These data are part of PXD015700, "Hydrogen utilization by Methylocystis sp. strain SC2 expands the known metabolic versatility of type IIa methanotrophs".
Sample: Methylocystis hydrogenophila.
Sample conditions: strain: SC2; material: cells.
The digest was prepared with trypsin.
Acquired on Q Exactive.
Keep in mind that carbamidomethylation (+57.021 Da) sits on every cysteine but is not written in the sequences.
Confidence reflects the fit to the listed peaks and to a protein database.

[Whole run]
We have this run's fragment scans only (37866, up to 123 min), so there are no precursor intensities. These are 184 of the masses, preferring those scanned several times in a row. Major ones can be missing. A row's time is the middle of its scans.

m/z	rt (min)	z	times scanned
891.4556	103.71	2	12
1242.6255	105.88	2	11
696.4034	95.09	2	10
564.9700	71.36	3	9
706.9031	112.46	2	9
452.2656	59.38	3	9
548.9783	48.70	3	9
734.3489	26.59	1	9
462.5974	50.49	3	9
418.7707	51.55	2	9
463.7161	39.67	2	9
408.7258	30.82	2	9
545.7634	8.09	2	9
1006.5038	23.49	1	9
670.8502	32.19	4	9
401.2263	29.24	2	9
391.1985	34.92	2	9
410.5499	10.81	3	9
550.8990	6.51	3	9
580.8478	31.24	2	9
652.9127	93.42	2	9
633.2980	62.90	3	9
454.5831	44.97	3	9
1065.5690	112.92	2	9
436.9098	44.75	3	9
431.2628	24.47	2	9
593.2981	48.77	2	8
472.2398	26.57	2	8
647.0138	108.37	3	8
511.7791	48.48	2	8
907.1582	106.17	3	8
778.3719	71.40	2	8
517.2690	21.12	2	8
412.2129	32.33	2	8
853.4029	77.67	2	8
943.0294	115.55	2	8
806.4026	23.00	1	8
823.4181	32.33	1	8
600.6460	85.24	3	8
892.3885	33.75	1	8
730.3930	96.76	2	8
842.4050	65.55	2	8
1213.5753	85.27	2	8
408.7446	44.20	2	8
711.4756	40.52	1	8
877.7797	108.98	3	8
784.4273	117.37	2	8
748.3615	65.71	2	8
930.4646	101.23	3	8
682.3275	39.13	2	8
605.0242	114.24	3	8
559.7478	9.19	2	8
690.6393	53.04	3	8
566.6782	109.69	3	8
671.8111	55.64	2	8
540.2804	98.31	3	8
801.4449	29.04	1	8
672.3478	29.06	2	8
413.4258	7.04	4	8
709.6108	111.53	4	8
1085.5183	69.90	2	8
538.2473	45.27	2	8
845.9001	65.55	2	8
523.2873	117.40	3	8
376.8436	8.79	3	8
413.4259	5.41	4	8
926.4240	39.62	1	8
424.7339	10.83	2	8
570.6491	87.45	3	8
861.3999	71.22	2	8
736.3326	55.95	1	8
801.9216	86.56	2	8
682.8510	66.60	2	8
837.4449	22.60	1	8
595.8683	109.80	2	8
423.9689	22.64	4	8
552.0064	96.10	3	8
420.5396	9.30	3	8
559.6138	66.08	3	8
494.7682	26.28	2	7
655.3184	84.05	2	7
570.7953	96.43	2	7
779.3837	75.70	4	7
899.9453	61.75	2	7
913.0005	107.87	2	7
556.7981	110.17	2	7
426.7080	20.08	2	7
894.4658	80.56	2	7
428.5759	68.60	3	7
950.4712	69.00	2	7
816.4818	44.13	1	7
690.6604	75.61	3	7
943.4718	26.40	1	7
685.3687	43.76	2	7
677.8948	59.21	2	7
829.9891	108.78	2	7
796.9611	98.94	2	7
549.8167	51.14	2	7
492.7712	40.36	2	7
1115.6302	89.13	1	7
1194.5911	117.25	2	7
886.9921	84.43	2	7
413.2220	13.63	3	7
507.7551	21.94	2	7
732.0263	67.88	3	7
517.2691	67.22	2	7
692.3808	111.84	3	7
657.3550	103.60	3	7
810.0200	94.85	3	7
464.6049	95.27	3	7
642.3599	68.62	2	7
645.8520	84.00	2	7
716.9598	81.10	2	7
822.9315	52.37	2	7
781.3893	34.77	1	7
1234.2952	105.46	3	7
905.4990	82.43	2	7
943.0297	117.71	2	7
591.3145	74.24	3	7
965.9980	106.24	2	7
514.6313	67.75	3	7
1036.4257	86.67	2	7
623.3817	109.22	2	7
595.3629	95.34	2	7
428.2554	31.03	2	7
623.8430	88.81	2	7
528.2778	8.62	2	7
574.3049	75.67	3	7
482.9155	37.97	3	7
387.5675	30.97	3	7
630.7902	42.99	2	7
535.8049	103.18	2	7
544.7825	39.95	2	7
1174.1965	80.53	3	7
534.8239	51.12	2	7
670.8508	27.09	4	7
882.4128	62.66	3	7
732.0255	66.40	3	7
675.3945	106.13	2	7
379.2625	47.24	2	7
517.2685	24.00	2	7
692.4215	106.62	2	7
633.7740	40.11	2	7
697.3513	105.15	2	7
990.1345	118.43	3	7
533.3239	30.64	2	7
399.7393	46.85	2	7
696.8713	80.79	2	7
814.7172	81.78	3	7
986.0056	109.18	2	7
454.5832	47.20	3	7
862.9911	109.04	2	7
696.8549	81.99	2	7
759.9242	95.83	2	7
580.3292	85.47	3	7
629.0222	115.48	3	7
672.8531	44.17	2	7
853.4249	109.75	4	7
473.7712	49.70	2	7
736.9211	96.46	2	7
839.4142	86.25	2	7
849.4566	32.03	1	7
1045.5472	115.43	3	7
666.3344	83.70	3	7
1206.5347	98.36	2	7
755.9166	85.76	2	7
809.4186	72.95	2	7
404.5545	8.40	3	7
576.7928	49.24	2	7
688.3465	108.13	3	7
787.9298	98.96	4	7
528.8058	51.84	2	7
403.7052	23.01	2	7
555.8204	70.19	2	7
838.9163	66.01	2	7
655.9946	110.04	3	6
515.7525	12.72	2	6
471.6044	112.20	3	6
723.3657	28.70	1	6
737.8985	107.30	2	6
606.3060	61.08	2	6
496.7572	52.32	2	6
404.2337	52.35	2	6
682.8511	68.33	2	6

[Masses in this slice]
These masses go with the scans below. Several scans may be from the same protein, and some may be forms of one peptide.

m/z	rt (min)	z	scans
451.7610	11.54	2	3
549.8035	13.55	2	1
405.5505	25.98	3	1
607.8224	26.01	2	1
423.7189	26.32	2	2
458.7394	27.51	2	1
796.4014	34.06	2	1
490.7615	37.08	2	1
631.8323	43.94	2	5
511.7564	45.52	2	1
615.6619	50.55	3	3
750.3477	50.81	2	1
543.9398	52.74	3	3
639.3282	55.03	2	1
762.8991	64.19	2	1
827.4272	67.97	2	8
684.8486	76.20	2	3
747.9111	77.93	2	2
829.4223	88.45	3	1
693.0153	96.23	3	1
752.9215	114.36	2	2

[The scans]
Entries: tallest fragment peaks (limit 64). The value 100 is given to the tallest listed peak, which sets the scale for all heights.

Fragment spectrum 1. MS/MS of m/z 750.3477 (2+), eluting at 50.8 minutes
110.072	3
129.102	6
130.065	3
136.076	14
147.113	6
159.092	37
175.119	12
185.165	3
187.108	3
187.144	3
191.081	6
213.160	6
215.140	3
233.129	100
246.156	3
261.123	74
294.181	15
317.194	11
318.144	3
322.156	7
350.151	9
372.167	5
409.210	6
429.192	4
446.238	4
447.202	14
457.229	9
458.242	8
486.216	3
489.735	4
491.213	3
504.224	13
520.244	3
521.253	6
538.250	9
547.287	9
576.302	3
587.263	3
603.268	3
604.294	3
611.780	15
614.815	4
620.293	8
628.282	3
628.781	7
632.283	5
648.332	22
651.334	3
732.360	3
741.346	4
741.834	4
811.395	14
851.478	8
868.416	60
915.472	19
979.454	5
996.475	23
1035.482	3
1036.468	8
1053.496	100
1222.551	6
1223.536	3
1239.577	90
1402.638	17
Annotation:
175.119: y1
246.156: y2
317.194: y3
446.238: y4
547.287: y5
648.332: y6
811.395: y7
868.416: y8
996.475: y9
1053.496: y10
1239.577: y11
620.293: y11++
1402.638: y12
261.123: b2
447.202: b3
504.224: b4
632.283: b5
979.454: y9-NH3
489.735: y9-H2O++
1035.482: y10-H2O
1222.551: y11-NH3
611.780: y11-NH3++
429.192: b3-H2O
486.216: b4-H2O
233.129: a2
741.346: precursor-H2O++
741.834: precursor-NH3++
322.156: int. YW-CO
350.151: int. YW
372.167: int. WGQ
136.076: Y immonium
159.092: W immonium
Likeliest peptide: PYWGQGYTTEAAR
Assignment confidence: high
Next best: none found
From: GNAT family N-acetyltransferase (F7D13_13070, A0ABX6EKG3, Methylocystis rosea)

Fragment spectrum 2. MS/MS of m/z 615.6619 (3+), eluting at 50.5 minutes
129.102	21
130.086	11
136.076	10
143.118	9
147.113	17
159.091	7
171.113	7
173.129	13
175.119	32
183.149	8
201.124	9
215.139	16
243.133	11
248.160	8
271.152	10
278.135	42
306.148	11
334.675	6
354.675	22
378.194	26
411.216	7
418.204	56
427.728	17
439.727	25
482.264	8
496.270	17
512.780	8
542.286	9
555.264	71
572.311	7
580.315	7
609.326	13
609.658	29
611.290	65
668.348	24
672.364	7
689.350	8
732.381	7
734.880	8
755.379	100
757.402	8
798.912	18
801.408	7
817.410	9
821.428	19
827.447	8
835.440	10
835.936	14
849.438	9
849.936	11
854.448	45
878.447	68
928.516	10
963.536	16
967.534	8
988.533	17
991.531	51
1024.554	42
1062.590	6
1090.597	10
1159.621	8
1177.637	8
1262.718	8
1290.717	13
Annotation:
175.119: y1
418.204: y4
555.264: y5
278.135: y5++
668.348: y6
334.675: y6++
755.379: y7
378.194: y7++
854.448: y8
427.728: y8++
967.534: y9
1024.554: y10
512.780: y10++
271.152: b2
611.290: b5
306.148: b5++
354.675: b6++
821.428: b7
411.216: b7++
878.447: b8
439.727: b8++
991.531: b9
496.270: b9++
1090.597: b10
1177.637: b11
1290.717: b12
835.936: b16++
1159.621: b11-H2O
580.315: b11-H2O++
963.536: a9
1262.718: a12
609.658: precursor-H2O+++
143.118: int. IG-CO
171.113: int. IG
173.129: int. SL-CO
201.124: int. SL
Likeliest peptide: NRPNEPIGLVSLHGADR
Assignment confidence: high
Next best: none found
From: GNAT family N-acetyltransferase (F7D13_13070, A0ABX6EKG3, Methylocystis rosea)

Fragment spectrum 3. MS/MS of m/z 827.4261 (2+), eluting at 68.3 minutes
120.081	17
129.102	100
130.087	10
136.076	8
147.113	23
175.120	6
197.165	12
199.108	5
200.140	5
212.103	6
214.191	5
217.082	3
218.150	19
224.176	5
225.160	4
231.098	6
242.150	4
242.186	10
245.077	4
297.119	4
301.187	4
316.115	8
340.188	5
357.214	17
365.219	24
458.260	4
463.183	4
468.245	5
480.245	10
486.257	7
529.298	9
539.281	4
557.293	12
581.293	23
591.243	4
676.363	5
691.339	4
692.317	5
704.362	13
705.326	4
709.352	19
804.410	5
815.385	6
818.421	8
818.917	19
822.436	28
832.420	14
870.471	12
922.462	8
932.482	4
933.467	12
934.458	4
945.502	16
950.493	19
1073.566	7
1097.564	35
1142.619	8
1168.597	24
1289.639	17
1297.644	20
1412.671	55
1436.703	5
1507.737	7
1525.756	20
Annotation: no assignments
Likeliest peptide: no reliable match

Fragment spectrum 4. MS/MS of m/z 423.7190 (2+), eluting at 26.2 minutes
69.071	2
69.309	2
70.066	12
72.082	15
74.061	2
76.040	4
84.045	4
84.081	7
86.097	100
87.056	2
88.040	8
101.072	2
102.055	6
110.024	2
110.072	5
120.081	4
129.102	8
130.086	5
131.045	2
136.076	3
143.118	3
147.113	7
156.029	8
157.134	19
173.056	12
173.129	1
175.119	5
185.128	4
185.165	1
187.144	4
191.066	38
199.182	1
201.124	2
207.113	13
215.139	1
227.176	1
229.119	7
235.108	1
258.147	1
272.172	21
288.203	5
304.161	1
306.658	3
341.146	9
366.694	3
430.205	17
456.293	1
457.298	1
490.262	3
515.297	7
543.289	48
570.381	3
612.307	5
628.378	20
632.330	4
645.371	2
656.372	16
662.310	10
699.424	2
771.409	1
Annotation:
76.040: y1
191.066: y2
430.205: b4
543.289: b5
656.372: b6
771.409: b7
173.056: y2-H2O
515.297: a5
628.378: a6
199.182: int. LI-CO
201.124: int. ID-CO
227.176: int. LI
229.119: int. ID
84.045: E-H2O immonium
86.097: L/I immonium
88.040: D immonium
102.055: E immonium
Likeliest peptide: RSGELIDG
Assignment confidence: fairly high
Next best: none found
From: Large ribosomal subunit protein uL24 (rplX, A0A9W6LTC1, Methylocystis echinoides)

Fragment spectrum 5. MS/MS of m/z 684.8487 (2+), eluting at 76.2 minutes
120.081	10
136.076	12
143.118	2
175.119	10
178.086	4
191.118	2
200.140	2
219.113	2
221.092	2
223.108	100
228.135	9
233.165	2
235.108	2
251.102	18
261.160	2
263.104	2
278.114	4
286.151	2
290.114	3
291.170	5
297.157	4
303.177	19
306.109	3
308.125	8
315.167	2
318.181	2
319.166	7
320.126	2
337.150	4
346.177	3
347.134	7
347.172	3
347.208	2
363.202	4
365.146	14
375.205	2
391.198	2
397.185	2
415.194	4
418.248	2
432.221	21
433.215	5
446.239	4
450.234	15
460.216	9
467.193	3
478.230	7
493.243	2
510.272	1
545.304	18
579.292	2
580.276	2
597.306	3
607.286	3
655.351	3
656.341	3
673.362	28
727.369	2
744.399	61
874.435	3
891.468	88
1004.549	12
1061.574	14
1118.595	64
Annotation:
175.119: y1
303.177: y2
432.221: y3
545.304: y4
673.362: y5
744.399: y6
891.468: y7
446.239: y7++
1004.549: y8
1061.574: y9
1118.595: y10
251.102: b2
308.125: b3
365.146: b4
478.230: b5
286.151: y2-NH3
415.194: y3-NH3
655.351: y5-H2O
656.341: y5-NH3
727.369: y6-NH3
874.435: y7-NH3
290.114: b3-H2O
347.134: b4-H2O
460.216: b5-H2O
607.286: b6-H2O
223.108: a2
337.150: a4
450.234: a5
191.118: int. FA-CO
219.113: int. FA
221.092: int. YG
228.135: int. GGL
233.165: int. LF-CO
261.160: int. LF
278.114: int. YGG
318.181: int. GLF
347.172: int. FAQ
375.205: int. GGLF
391.198: int. YGGL
120.081: F immonium
136.076: Y immonium
Likeliest peptide: SYGGLFAQIEQR
Assignment confidence: high
Next best: none found
From: Lytic murein transglycosylase (F7D13_04875, A0ABX6EFY6, Methylocystis rosea)

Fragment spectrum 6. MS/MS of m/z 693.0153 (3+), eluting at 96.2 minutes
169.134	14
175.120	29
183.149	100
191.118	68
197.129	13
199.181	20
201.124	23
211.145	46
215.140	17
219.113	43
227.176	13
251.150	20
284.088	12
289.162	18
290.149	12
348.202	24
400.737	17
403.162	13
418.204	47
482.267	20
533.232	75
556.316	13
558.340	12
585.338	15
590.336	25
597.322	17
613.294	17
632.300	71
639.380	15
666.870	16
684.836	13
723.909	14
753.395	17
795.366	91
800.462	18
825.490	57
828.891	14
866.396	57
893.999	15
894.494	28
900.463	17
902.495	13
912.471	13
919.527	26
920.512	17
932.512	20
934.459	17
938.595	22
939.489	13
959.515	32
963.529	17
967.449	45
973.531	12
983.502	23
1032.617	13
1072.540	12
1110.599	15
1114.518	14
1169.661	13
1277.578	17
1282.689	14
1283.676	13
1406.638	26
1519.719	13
Annotation:
175.120: y1
289.162: y3
418.204: y4
533.232: y5
632.300: y6
795.366: y7
866.396: y8
967.449: y9
1114.518: y10
1277.578: y11
1406.638: y12
1519.719: y13
828.891: y14++
211.145: b2
558.340: b5
800.462: b7
400.737: b7++
963.529: b8
482.267: b8++
1110.599: b9
1282.689: b11
597.322: b10-H2O++
183.149: a2
251.150: int. IH
348.202: int. PIH
753.395: int. PIHIEY
Likeliest peptide: PLPIHIEYFTAYVDEGGR
Assignment confidence: high
Next best: none found
From: L,D-transpeptidase family protein (F7D13_11850, A0ABX6EJN4, Methylocystis rosea)

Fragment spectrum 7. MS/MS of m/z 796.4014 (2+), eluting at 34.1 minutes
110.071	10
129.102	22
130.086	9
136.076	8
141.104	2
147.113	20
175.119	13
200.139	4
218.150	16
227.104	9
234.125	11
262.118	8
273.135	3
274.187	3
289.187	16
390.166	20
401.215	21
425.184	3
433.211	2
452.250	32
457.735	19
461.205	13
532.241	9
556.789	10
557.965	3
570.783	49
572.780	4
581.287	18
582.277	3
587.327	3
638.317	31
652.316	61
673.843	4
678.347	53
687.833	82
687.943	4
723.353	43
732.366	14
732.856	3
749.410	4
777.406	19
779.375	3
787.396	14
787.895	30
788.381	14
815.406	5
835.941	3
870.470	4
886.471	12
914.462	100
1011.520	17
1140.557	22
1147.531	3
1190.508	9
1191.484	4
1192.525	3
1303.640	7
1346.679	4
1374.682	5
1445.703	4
Annotation:
147.113: y1
218.150: y2
289.187: y3
452.250: y4
815.406: y7
262.118: b2
425.184: b3
581.287: b4
678.347: b5
777.406: b6
914.462: b7
457.735: b7++
1011.520: b8
1140.557: b9
570.783: b9++
1303.640: b10
652.316: b10++
1374.682: b11
687.833: b11++
1445.703: b12
723.353: b12++
129.102: y1-H2O
130.086: y1-NH3
200.139: y2-H2O
234.125: a2
749.410: a6
886.471: a7
787.396: precursor-H2O++
787.895: precursor-NH3++
227.104: int. PE
390.166: int. PEY
461.205: int. PEYA
532.241: int. PEYAA
110.071: H immonium
136.076: Y immonium
Likeliest peptide: NFYRPVHPEYAAK
Assignment confidence: high
Next best: none found
From: Sulfate ABC transporter substrate-binding protein (F7D13_13500, A0ABX6EKU1, Methylocystis rosea)

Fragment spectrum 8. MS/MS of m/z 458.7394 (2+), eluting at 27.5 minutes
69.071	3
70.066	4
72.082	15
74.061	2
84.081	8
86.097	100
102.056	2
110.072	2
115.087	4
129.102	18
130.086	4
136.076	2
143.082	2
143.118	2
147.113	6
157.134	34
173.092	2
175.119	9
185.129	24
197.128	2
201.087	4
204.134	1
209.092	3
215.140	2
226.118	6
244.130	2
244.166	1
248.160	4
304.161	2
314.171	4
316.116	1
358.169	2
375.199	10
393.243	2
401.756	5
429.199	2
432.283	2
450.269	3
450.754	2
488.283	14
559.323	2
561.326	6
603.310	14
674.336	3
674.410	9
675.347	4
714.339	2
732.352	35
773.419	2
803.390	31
Annotation:
175.119: y1
304.161: y2
375.199: y3
488.283: y4
603.310: y5
314.171: b3
429.199: b4
358.169: y3-NH3
102.056: a1
215.140: a2
86.097: L/I immonium
Likeliest peptide: EIADLAER
Assignment confidence: fairly high
Next best: none found
From: 5-aminolevulinate synthase (LMG27198_46470, A0A9W6GZE4, Methylocystis echinoides)

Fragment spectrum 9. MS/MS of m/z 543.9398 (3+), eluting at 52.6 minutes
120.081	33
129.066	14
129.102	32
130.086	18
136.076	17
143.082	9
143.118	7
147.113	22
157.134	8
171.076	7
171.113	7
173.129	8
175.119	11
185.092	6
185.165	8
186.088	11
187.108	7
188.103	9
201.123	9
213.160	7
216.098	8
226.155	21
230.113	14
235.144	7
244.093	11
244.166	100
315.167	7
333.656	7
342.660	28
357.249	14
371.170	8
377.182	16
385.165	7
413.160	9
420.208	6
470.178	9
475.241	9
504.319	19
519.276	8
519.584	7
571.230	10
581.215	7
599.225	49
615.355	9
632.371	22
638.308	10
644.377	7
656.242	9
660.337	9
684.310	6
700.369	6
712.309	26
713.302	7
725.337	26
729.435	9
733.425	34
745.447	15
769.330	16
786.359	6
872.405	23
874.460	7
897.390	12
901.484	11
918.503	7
Annotation:
147.113: y1
244.166: y2
357.249: y3
504.319: y4
632.371: y5
733.425: y6
918.503: y8
413.160: b4
470.178: b5
599.225: b6
712.309: b7
769.330: b8
385.165: b8++
897.390: b9
129.102: y1-H2O
130.086: y1-NH3
226.155: y2-H2O
615.355: y5-NH3
901.484: y8-NH3
581.215: b6-H2O
571.230: a6
684.310: a7
143.118: int. IG-CO
171.113: int. IG
186.088: int. GQ
230.113: int. QT
377.182: int. TQF
120.081: F immonium
Likeliest peptide: GSMHGEIGQTQFLPK
Assignment confidence: high
Next best: none found
From: Lytic murein transglycosylase (F7D13_04875, A0ABX6EFY6, Methylocystis rosea)
Another precursor seems to contribute: GADVLIVSADK/2 at m/z 544.30, with b2 129.066, b3 244.093, y4 420.208, y5 519.276, y7 745.447

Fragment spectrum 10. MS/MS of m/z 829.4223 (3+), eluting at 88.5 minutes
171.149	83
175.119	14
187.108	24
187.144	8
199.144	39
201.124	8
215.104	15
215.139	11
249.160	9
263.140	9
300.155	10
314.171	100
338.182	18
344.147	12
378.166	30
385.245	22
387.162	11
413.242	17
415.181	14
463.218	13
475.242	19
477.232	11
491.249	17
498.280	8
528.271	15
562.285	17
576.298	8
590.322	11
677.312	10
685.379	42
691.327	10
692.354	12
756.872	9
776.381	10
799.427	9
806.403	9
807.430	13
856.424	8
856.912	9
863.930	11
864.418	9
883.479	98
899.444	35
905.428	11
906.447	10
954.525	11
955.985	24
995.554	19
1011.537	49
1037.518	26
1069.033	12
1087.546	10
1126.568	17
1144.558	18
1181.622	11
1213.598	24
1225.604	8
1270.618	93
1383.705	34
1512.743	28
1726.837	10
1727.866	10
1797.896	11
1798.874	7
Annotation:
175.119: y1
338.182: y2
475.242: y3
685.379: y5
883.479: y7
954.525: y8
1011.537: y9
1126.568: y10
1213.598: y11
1270.618: y12
1383.705: y13
692.354: y13++
1512.743: y14
756.872: y14++
806.403: y15++
1726.837: y16
863.930: y16++
899.444: y17++
955.985: y18++
1037.518: y19++
1144.558: y21++
199.144: b2
314.171: b3
413.242: b4
576.298: b5
171.149: a2
385.245: a4
187.108: int. VD-CO
215.104: int. VD
263.140: int. VY
300.155: int. LAD
344.147: int. DVE
378.166: int. DVY
415.181: int. ADVE
463.218: int. YLAD
477.232: int. VDVY
491.249: int. DVYL
Likeliest peptide: VVDVYLADVEIGSDGAPTPLHYR
Assignment confidence: high
Next best: none found
From: DUF2849 domain-containing protein (F7D13_14200, A0ABX6EK67, Methylocystis rosea)

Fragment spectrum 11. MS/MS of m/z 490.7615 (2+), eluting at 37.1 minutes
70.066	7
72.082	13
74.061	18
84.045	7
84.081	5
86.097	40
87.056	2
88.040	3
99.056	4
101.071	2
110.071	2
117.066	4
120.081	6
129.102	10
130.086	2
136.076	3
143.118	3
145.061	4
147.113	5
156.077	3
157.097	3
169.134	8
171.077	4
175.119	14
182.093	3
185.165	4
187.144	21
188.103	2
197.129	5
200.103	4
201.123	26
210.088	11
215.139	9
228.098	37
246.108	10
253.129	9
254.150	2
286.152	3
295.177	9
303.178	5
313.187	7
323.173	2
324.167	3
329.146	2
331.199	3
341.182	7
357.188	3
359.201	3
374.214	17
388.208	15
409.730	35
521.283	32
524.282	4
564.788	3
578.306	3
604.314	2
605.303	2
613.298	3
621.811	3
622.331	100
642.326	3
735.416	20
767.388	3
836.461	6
Annotation:
175.119: y1
303.178: y2
374.214: y3
521.283: y4
622.331: y5
735.416: y6
836.461: y7
145.061: b2
246.108: b3
286.152: y2-NH3
357.188: y3-NH3
605.303: y5-NH3
409.730: y7-H2O++
228.098: b3-H2O
341.182: b4-H2O
117.066: a2
187.144: int. TI-CO
197.129: int. TI-H2O
200.103: int. AQ
215.139: int. TI
74.061: T immonium
84.045: Q-NH3 immonium
86.097: L/I immonium
101.071: Q immonium
120.081: F immonium
Likeliest peptide: GSTITFAQR
Assignment confidence: high
Next best: none found
From: Sulfate ABC transporter substrate-binding protein (F7D13_13500, A0ABX6EKU1, Methylocystis rosea)

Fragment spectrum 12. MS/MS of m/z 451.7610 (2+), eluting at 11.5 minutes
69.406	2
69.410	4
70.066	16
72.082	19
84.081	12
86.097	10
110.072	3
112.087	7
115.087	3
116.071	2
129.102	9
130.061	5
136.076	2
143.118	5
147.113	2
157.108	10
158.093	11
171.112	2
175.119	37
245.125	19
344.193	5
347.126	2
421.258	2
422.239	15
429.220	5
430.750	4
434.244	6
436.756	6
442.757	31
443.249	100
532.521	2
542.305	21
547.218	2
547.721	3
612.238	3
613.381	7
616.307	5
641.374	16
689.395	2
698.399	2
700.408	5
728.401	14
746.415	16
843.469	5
Annotation:
175.119: y1
689.395: y7
746.415: y8
429.220: b5
542.305: b6
641.374: b7
728.401: b8
157.108: y1-H2O
158.093: y1-NH3
245.125: y2-NH3
344.193: y3-NH3
613.381: a7
700.408: a8
442.757: precursor-H2O++
443.249: precursor-NH3++
72.082: V immonium
86.097: L/I immonium
112.087: R-NH3 immonium
Likeliest peptide: RGGSAIVSR
Assignment confidence: high
Next best: none found
From: Lytic murein transglycosylase (F7D13_04875, A0ABX6EFY6, Methylocystis rosea)

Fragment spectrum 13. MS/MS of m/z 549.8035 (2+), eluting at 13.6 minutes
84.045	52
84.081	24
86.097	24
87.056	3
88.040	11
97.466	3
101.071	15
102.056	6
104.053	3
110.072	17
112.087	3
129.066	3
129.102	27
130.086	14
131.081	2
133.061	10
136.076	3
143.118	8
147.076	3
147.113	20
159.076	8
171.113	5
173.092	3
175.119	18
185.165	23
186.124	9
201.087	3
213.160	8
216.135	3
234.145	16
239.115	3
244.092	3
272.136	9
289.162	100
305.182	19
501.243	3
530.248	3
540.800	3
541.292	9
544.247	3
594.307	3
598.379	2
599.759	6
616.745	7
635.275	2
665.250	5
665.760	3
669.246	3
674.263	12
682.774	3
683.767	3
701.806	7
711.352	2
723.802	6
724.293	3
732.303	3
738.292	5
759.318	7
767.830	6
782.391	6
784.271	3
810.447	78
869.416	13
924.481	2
Annotation:
175.119: y1
289.162: y2
501.243: y4
213.160: b2
810.447: b8
272.136: y2-NH3
711.352: y6-NH3
782.391: y7-NH3
869.416: y8-NH3
185.165: a2
540.800: precursor-H2O++
541.292: precursor-NH3++
131.081: int. SA-CO
159.076: int. SA
86.097: L/I immonium
87.056: N immonium
88.040: D immonium
112.087: R-NH3 immonium
Likeliest peptide: IVSAARPDNR
Assignment confidence: medium
Next best: none found
From: GNAT family N-acetyltransferase (F7D13_13070, A0ABX6EKG3, Methylocystis rosea), if the peptide is right

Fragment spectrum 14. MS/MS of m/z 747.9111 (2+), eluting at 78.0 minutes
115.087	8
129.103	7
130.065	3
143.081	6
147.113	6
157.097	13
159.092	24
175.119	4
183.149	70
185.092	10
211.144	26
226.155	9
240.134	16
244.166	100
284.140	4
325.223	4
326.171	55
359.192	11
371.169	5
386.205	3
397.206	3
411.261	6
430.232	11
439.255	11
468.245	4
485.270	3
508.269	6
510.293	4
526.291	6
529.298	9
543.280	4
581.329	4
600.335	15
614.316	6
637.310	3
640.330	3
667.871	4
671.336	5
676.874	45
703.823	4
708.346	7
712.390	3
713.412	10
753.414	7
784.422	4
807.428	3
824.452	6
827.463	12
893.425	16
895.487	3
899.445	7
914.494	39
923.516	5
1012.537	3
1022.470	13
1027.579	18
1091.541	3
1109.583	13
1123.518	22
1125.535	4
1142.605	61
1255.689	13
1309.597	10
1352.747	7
Annotation:
147.113: y1
244.166: y2
359.192: y3
430.232: y4
529.298: y5
600.335: y6
713.412: y7
827.463: y8
914.494: y9
1027.579: y10
1142.605: y11
1255.689: y12
1352.747: y13
676.874: y13++
712.390: y14++
143.081: b2
240.134: b3
468.245: b5
581.329: b6
895.487: b9
129.103: y1-H2O
226.155: y2-H2O
667.871: y13-H2O++
115.087: a2
183.149: int. PI-CO
211.144: int. PI
326.171: int. PID
386.205: int. SNLA
397.206: int. APID
439.255: int. PIDL
526.291: int. PIDLS
640.330: int. PIDLSN
Likeliest peptide: AAPIDLSNLAVADPK
Assignment confidence: high
Next best: none found
From: Large ribosomal subunit protein uL24 (rplX, A0A9W6LTC1, Methylocystis echinoides)

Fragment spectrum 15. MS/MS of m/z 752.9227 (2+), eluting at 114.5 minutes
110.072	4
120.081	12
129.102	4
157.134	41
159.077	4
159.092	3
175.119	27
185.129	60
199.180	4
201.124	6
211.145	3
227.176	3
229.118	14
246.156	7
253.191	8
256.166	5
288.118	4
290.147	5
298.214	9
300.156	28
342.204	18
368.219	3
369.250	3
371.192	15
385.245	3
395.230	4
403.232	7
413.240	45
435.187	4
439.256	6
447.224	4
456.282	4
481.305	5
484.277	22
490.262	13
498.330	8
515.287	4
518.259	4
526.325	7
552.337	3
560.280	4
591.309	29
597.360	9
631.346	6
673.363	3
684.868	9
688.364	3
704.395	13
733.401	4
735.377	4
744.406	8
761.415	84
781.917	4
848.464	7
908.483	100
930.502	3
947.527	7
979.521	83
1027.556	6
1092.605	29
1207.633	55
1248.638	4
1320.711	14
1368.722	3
Annotation:
175.119: y1
290.147: y2
403.232: y3
490.262: y4
591.309: y5
704.395: y6
761.415: y7
908.483: y8
979.521: y9
1092.605: y10
1207.633: y11
1320.711: y12
185.129: b2
298.214: b3
413.240: b4
526.325: b5
597.360: b6
395.230: b4-H2O
157.134: a2
385.245: a4
498.330: a5
744.406: precursor-NH3++
199.180: int. LI-CO
201.124: int. SL
227.176: int. LI
229.118: int. ID
300.156: int. DLA
342.204: int. LID
447.224: int. DLAF
120.081: F immonium
Likeliest peptide: ALIDLAFGITSLDR
Assignment confidence: high
Next best: none found
From: GNAT family N-acetyltransferase (F7D13_13070, A0ABX6EKG3, Methylocystis rosea)
Another precursor seems to contribute: SAEFIFPPPPFPSVAIAQDAR/3 at m/z 753.06, with b2 159.077, y2 246.156, b3 288.118, b4 435.187, y5 560.280, y6 673.363, y9 930.502, y10 1027.556, y13 1368.722

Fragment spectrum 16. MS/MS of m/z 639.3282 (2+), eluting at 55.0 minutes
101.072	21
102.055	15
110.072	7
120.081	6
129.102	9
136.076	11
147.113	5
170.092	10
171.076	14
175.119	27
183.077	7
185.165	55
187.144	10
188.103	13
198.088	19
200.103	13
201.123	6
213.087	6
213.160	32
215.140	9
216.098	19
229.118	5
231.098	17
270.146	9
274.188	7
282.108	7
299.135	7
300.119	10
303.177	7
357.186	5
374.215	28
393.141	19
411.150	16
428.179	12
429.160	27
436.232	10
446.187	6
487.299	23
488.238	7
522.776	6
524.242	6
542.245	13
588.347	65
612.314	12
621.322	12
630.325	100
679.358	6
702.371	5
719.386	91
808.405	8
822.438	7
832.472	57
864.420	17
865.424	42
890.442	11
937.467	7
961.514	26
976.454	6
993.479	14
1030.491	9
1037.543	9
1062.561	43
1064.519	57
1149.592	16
Annotation:
175.119: y1
303.177: y2
374.215: y3
487.299: y4
588.347: y5
719.386: y6
832.472: y7
961.514: y8
1062.561: y9
1149.592: y10
216.098: b2
446.187: b4
357.186: y3-NH3
522.776: y9-H2O++
198.088: b2-H2O
299.135: b3-H2O
300.119: b3-NH3
428.179: b4-H2O
429.160: b4-NH3
542.245: b5-NH3
101.072: a1
188.103: a2
630.325: precursor-H2O++
187.144: int. TL-CO
200.103: int. AQ
213.087: int. TE-H2O
215.140: int. TL
231.098: int. TE
102.055: E immonium
Likeliest peptide: QSTELMTLAQR
Assignment confidence: high
Next best: none found
From: Phasin domain-containing protein (F7D13_12300, A0ABX6EJ01, Methylocystis rosea)

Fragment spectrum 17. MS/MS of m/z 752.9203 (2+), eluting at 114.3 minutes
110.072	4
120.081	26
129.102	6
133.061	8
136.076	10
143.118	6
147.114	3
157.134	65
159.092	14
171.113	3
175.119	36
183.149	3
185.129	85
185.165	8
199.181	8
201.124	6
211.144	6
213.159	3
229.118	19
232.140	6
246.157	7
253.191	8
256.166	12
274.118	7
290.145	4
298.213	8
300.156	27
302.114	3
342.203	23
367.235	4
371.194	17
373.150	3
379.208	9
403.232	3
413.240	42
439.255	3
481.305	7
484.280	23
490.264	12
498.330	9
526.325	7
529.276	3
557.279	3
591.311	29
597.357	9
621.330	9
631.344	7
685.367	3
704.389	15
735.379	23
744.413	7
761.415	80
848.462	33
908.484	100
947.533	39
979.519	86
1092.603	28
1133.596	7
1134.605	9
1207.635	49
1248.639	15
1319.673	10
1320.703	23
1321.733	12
Same precursor as scan 15 and at about the same time. Recurring here: that scan's y5, y6, y7, y8, y9, y10, y11 and y12.
Annotation:
175.119: y1
290.145: y2
403.232: y3
490.264: y4
591.311: y5
704.389: y6
761.415: y7
908.484: y8
979.519: y9
1092.603: y10
1207.635: y11
1320.703: y12
185.129: b2
298.213: b3
413.240: b4
526.325: b5
597.357: b6
157.134: a2
498.330: a5
744.413: precursor-NH3++
143.118: int. GI-CO
171.113: int. GI
201.124: int. SL
229.118: int. ID
300.156: int. DLA
342.203: int. LID
120.081: F immonium
Likeliest peptide: ALIDLAFGITSLDR
Assignment confidence: high
Next best: none found
From: GNAT family N-acetyltransferase (F7D13_13070, A0ABX6EKG3, Methylocystis rosea)

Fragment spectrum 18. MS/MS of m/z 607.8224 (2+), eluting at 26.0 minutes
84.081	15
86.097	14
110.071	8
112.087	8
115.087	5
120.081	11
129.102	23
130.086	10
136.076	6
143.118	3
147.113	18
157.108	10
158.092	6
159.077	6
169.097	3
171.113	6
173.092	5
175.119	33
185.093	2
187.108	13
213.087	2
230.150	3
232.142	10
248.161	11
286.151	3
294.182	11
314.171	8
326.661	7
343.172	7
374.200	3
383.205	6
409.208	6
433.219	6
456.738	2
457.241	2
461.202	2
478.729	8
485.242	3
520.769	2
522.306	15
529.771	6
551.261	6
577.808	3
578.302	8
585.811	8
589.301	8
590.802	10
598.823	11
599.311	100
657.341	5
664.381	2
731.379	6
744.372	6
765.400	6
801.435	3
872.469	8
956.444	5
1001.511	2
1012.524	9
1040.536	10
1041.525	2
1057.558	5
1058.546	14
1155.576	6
Annotation:
175.119: y1
664.381: y6
801.435: y7
872.469: y8
1001.511: y9
1058.546: y10
529.771: y10++
343.172: b3
551.261: b5
326.661: b6++
765.400: b7
383.205: b7++
456.738: b8++
485.242: b9++
1040.536: b10
520.769: b10++
157.108: y1-H2O
158.092: y1-NH3
286.151: y3-NH3
433.219: y4-NH3
1041.525: y10-NH3
374.200: b7-H2O++
598.823: precursor-H2O++
599.311: precursor-NH3++
86.097: L/I immonium
110.071: H immonium
112.087: R-NH3 immonium
120.081: F immonium
457.241: b8++ iso1
Likeliest peptide: RGEAHTLFGAR
Assignment confidence: high
Next best: none found
From: GNAT family N-acetyltransferase (F7D13_13070, A0ABX6EKG3, Methylocystis rosea)

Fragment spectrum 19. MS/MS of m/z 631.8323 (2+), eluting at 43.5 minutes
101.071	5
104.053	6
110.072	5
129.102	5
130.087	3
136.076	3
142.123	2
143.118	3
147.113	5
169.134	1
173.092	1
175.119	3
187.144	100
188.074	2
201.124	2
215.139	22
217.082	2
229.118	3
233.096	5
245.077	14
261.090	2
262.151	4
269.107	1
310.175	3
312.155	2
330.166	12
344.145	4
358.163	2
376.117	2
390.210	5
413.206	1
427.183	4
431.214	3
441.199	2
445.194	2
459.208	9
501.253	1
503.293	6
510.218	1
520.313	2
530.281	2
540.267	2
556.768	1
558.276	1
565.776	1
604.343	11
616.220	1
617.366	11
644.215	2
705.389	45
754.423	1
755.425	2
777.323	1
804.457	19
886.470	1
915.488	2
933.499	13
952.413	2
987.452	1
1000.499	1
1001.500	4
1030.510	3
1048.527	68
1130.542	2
Annotation:
175.119: y1
262.151: y2
390.210: y3
503.293: y4
604.343: y5
705.389: y6
804.457: y7
933.499: y8
1048.527: y9
215.139: b2
330.166: b3
459.208: b4
558.276: b5
915.488: y8-H2O
1030.510: y9-H2O
312.155: b3-H2O
441.199: b4-H2O
540.267: b5-H2O
187.144: a2
431.214: a4
530.281: a5
201.124: int. VT
217.082: int. DE-CO
229.118: int. ID
245.077: int. DE
344.145: int. DEV
358.163: int. IDE
445.194: int. DEVT
101.071: Q immonium
Likeliest peptide: TIDEVTTLQSR
Assignment confidence: high
Next best: none found
From: Phasin domain-containing protein (F7D13_12300, A0ABX6EJ01, Methylocystis rosea)
Another precursor seems to contribute: MEDMHPPLYK/2 at m/z 630.79, with y1 147.113, b2 261.090, y2 310.175, b3 376.117, y4 520.313, y5 617.366, b5 644.215, y6 754.423

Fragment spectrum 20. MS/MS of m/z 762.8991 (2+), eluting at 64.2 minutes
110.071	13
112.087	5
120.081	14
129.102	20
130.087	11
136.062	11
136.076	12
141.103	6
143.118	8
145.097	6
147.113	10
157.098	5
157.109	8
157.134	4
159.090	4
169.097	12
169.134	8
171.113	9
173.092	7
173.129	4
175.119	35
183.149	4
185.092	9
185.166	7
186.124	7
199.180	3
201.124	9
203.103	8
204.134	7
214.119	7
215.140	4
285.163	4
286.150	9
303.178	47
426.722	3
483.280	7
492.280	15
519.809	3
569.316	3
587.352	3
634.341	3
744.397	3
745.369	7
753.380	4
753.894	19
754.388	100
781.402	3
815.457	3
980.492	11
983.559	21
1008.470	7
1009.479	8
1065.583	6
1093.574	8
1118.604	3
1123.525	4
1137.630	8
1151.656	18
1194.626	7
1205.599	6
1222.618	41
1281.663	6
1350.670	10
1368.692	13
Compared with scan 5, this peptide measures about 156.10 Da heavier. Shared peaks include that scan's y1, y2, y6 and y10. Shifted by that mass: scan 5's b5 to 634.341 (b6 here).
Annotation:
175.119: y1
303.178: y2
744.397: y6
1118.604: y10
1281.663: y11
1368.692: y12
634.341: b6
781.402: b7
426.722: b8++
980.492: b9
1093.574: b10
1222.618: b11
1350.670: b12
157.109: y1-H2O
286.150: y2-NH3
1205.599: b11-NH3
1065.583: a10
1194.626: a11
753.894: precursor-H2O++
754.388: precursor-NH3++
143.118: int. GL-CO
171.113: int. GL
112.087: R-NH3 immonium
120.081: F immonium
136.076: Y immonium
Likeliest peptide: RSYGGLFAQIEQR
Assignment confidence: high
Next best: none found
From: Lytic murein transglycosylase (F7D13_04875, A0ABX6EFY6, Methylocystis rosea)

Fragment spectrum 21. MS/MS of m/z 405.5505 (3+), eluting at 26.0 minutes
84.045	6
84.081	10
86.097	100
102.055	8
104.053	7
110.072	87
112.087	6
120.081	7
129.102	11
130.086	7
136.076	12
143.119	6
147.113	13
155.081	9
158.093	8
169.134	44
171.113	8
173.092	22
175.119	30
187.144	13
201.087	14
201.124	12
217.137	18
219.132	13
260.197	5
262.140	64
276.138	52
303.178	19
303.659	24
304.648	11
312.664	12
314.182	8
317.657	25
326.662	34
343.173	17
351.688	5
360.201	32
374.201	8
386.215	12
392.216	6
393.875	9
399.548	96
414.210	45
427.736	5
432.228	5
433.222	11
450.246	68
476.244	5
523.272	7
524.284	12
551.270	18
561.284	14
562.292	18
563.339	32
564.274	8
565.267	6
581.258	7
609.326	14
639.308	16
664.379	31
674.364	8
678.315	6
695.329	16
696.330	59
The same neutral mass as scan 18, in a different charge state and at about the same time. Recurring here: that scan's b3, b5, b6++, y1 and y6.
Annotation:
175.119: y1
303.178: y3
450.246: y4
664.379: y6
343.173: b3
414.210: b4
551.270: b5
276.138: b5++
326.662: b6++
158.093: y1-NH3
433.222: y4-NH3
392.216: y7-H2O++
427.736: y8-H2O++
317.657: b6-H2O++
374.201: b7-H2O++
476.244: b9-H2O++
386.215: a4
523.272: a5
399.548: precursor-H2O+++
173.092: int. EA-CO
201.087: int. EA
84.045: E-H2O immonium
86.097: L/I immonium
102.055: E immonium
110.072: H immonium
112.087: R-NH3 immonium
120.081: F immonium
Likeliest peptide: RGEAHTLFGAR
Assignment confidence: high
Next best: none found
From: GNAT family N-acetyltransferase (F7D13_13070, A0ABX6EKG3, Methylocystis rosea)

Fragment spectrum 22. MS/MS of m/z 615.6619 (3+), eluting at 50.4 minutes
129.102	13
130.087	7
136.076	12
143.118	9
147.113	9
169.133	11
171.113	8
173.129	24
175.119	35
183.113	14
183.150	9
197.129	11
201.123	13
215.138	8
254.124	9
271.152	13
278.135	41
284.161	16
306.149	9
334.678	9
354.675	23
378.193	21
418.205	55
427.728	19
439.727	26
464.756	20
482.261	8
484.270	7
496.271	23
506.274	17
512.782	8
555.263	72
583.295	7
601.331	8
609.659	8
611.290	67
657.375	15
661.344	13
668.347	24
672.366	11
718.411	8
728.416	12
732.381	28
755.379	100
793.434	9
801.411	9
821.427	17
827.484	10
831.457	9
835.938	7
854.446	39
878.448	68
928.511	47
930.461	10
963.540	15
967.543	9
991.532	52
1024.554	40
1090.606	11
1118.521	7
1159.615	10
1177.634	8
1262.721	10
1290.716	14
The same precursor as scan 2 and at about the same time. Shared peaks include that scan's y6, y6++, y7, y7++, y8, y8++, y10 and y10++.
Annotation:
175.119: y1
418.205: y4
555.263: y5
278.135: y5++
668.347: y6
334.678: y6++
755.379: y7
378.193: y7++
854.446: y8
427.728: y8++
484.270: y9++
1024.554: y10
512.782: y10++
271.152: b2
611.290: b5
306.149: b5++
354.675: b6++
821.427: b7
878.448: b8
439.727: b8++
991.532: b9
496.271: b9++
1090.606: b10
1177.634: b11
1290.716: b12
835.938: b16++
254.124: b2-NH3
1159.615: b11-H2O
583.295: a5
793.434: a7
963.540: a9
1262.721: a12
609.659: precursor-H2O+++
143.118: int. IG-CO
171.113: int. IG
173.129: int. SL-CO
183.113: int. SL-H2O
201.123: int. SL
Likeliest peptide: NRPNEPIGLVSLHGADR
Assignment confidence: high
Next best: none found
From: GNAT family N-acetyltransferase (F7D13_13070, A0ABX6EKG3, Methylocystis rosea)

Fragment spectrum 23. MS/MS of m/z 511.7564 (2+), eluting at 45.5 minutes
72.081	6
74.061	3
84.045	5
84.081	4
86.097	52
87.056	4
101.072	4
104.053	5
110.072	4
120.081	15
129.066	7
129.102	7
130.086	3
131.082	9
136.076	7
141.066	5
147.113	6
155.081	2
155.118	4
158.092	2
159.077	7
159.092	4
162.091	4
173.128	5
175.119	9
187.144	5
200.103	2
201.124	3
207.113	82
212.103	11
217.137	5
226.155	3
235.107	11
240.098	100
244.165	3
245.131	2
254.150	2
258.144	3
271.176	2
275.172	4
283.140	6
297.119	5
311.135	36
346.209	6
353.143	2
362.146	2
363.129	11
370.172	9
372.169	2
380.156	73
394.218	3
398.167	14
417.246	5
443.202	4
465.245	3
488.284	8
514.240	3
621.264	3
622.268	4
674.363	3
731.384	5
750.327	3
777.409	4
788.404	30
Annotation:
147.113: y1
275.172: y2
346.209: y3
417.246: y4
488.284: y5
674.363: y6
731.384: y7
788.404: y8
235.107: b2
129.102: y1-H2O
130.086: y1-NH3
258.144: y2-NH3
207.113: a2
372.169: int. GGWA
84.045: Q-NH3 immonium
84.081: K-NH3 immonium
101.072: Q immonium
120.081: F immonium
159.092: W immonium
Likeliest peptide: SFGGWAAAQK
Assignment confidence: high
Next best: none found
From: Sulfate ABC transporter substrate-binding protein (F7D13_13500, A0ABX6EKU1, Methylocystis rosea)

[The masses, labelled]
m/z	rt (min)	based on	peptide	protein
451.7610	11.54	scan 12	RGGSAIVSR	Lytic murein transglycosylase (A0ABX6EFY6)
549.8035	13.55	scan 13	IVSAARPDNR (uncertain)	GNAT family N-acetyltransferase (A0ABX6EKG3), if the peptide is right
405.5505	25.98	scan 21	RGEAHTLFGAR	GNAT family N-acetyltransferase (A0ABX6EKG3)
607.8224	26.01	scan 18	RGEAHTLFGAR	GNAT family N-acetyltransferase (A0ABX6EKG3)
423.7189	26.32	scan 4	RSGELIDG	rplX
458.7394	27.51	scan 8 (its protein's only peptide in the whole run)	EIADLAER	5-aminolevulinate synthase (A0A9W6GZE4) (rests on one peptide)
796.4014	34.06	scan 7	NFYRPVHPEYAAK	Sulfate ABC transporter substrate-binding protein (A0ABX6EKU1)
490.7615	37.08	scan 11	GSTITFAQR	Sulfate ABC transporter substrate-binding protein (A0ABX6EKU1)
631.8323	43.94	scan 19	TIDEVTTLQSR	Phasin domain-containing protein (A0ABX6EJ01)
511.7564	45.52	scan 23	SFGGWAAAQK	Sulfate ABC transporter substrate-binding protein (A0ABX6EKU1)
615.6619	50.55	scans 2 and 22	NRPNEPIGLVSLHGADR	GNAT family N-acetyltransferase (A0ABX6EKG3)
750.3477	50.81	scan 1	PYWGQGYTTEAAR	GNAT family N-acetyltransferase (A0ABX6EKG3)
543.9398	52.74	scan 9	GSMHGEIGQTQFLPK	Lytic murein transglycosylase (A0ABX6EFY6)
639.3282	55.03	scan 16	QSTELMTLAQR	Phasin domain-containing protein (A0ABX6EJ01)
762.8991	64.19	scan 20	RSYGGLFAQIEQR	Lytic murein transglycosylase (A0ABX6EFY6)
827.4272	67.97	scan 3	no label	-
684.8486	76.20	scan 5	SYGGLFAQIEQR	Lytic murein transglycosylase (A0ABX6EFY6)
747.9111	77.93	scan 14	AAPIDLSNLAVADPK	rplX
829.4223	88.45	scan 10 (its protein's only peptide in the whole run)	VVDVYLADVEIGSDGAPTPLHYR	DUF2849 domain-containing protein (A0ABX6EK67) (rests on one peptide)
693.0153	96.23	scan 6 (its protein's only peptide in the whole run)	PLPIHIEYFTAYVDEGGR	L,D-transpeptidase family protein (A0ABX6EJN4) (rests on one peptide)
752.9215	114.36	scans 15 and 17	ALIDLAFGITSLDR	GNAT family N-acetyltransferase (A0ABX6EKG3)

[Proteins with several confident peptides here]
- Scans 1, 2, 15, 17, 18, 21 and 22: 4 peptides of GNAT family N-acetyltransferase (F7D13_13070, A0ABX6EKG3, Methylocystis rosea). These scans cover residues 81-97, 110-136 and 183-193 of its 200 residues. Scan 13 may belong here too.
- Scans 4 and 14: 2 peptides of Large ribosomal subunit protein uL24 (rplX, A0A9W6LTC1, Methylocystis echinoides). These scans cover residues 61-75 and 98-105 of its 105 residues.
- Scans 5, 9, 12 and 20: 4 peptides of Lytic murein transglycosylase (F7D13_04875, A0ABX6EFY6, Methylocystis rosea). These scans cover residues 86-94, 100-112 and 178-192 of its 267 residues.
- Scans 7, 11 and 23: 3 peptides of Sulfate ABC transporter substrate-binding protein (F7D13_13500, A0ABX6EKU1, Methylocystis rosea). These scans cover residues 205-213, 288-300 and 317-326 of its 345 residues.
- Scans 16 and 19: 2 peptides of Phasin domain-containing protein (F7D13_12300, A0ABX6EJ01, Methylocystis rosea). These scans cover residues 108-118 and 130-140 of its 155 residues.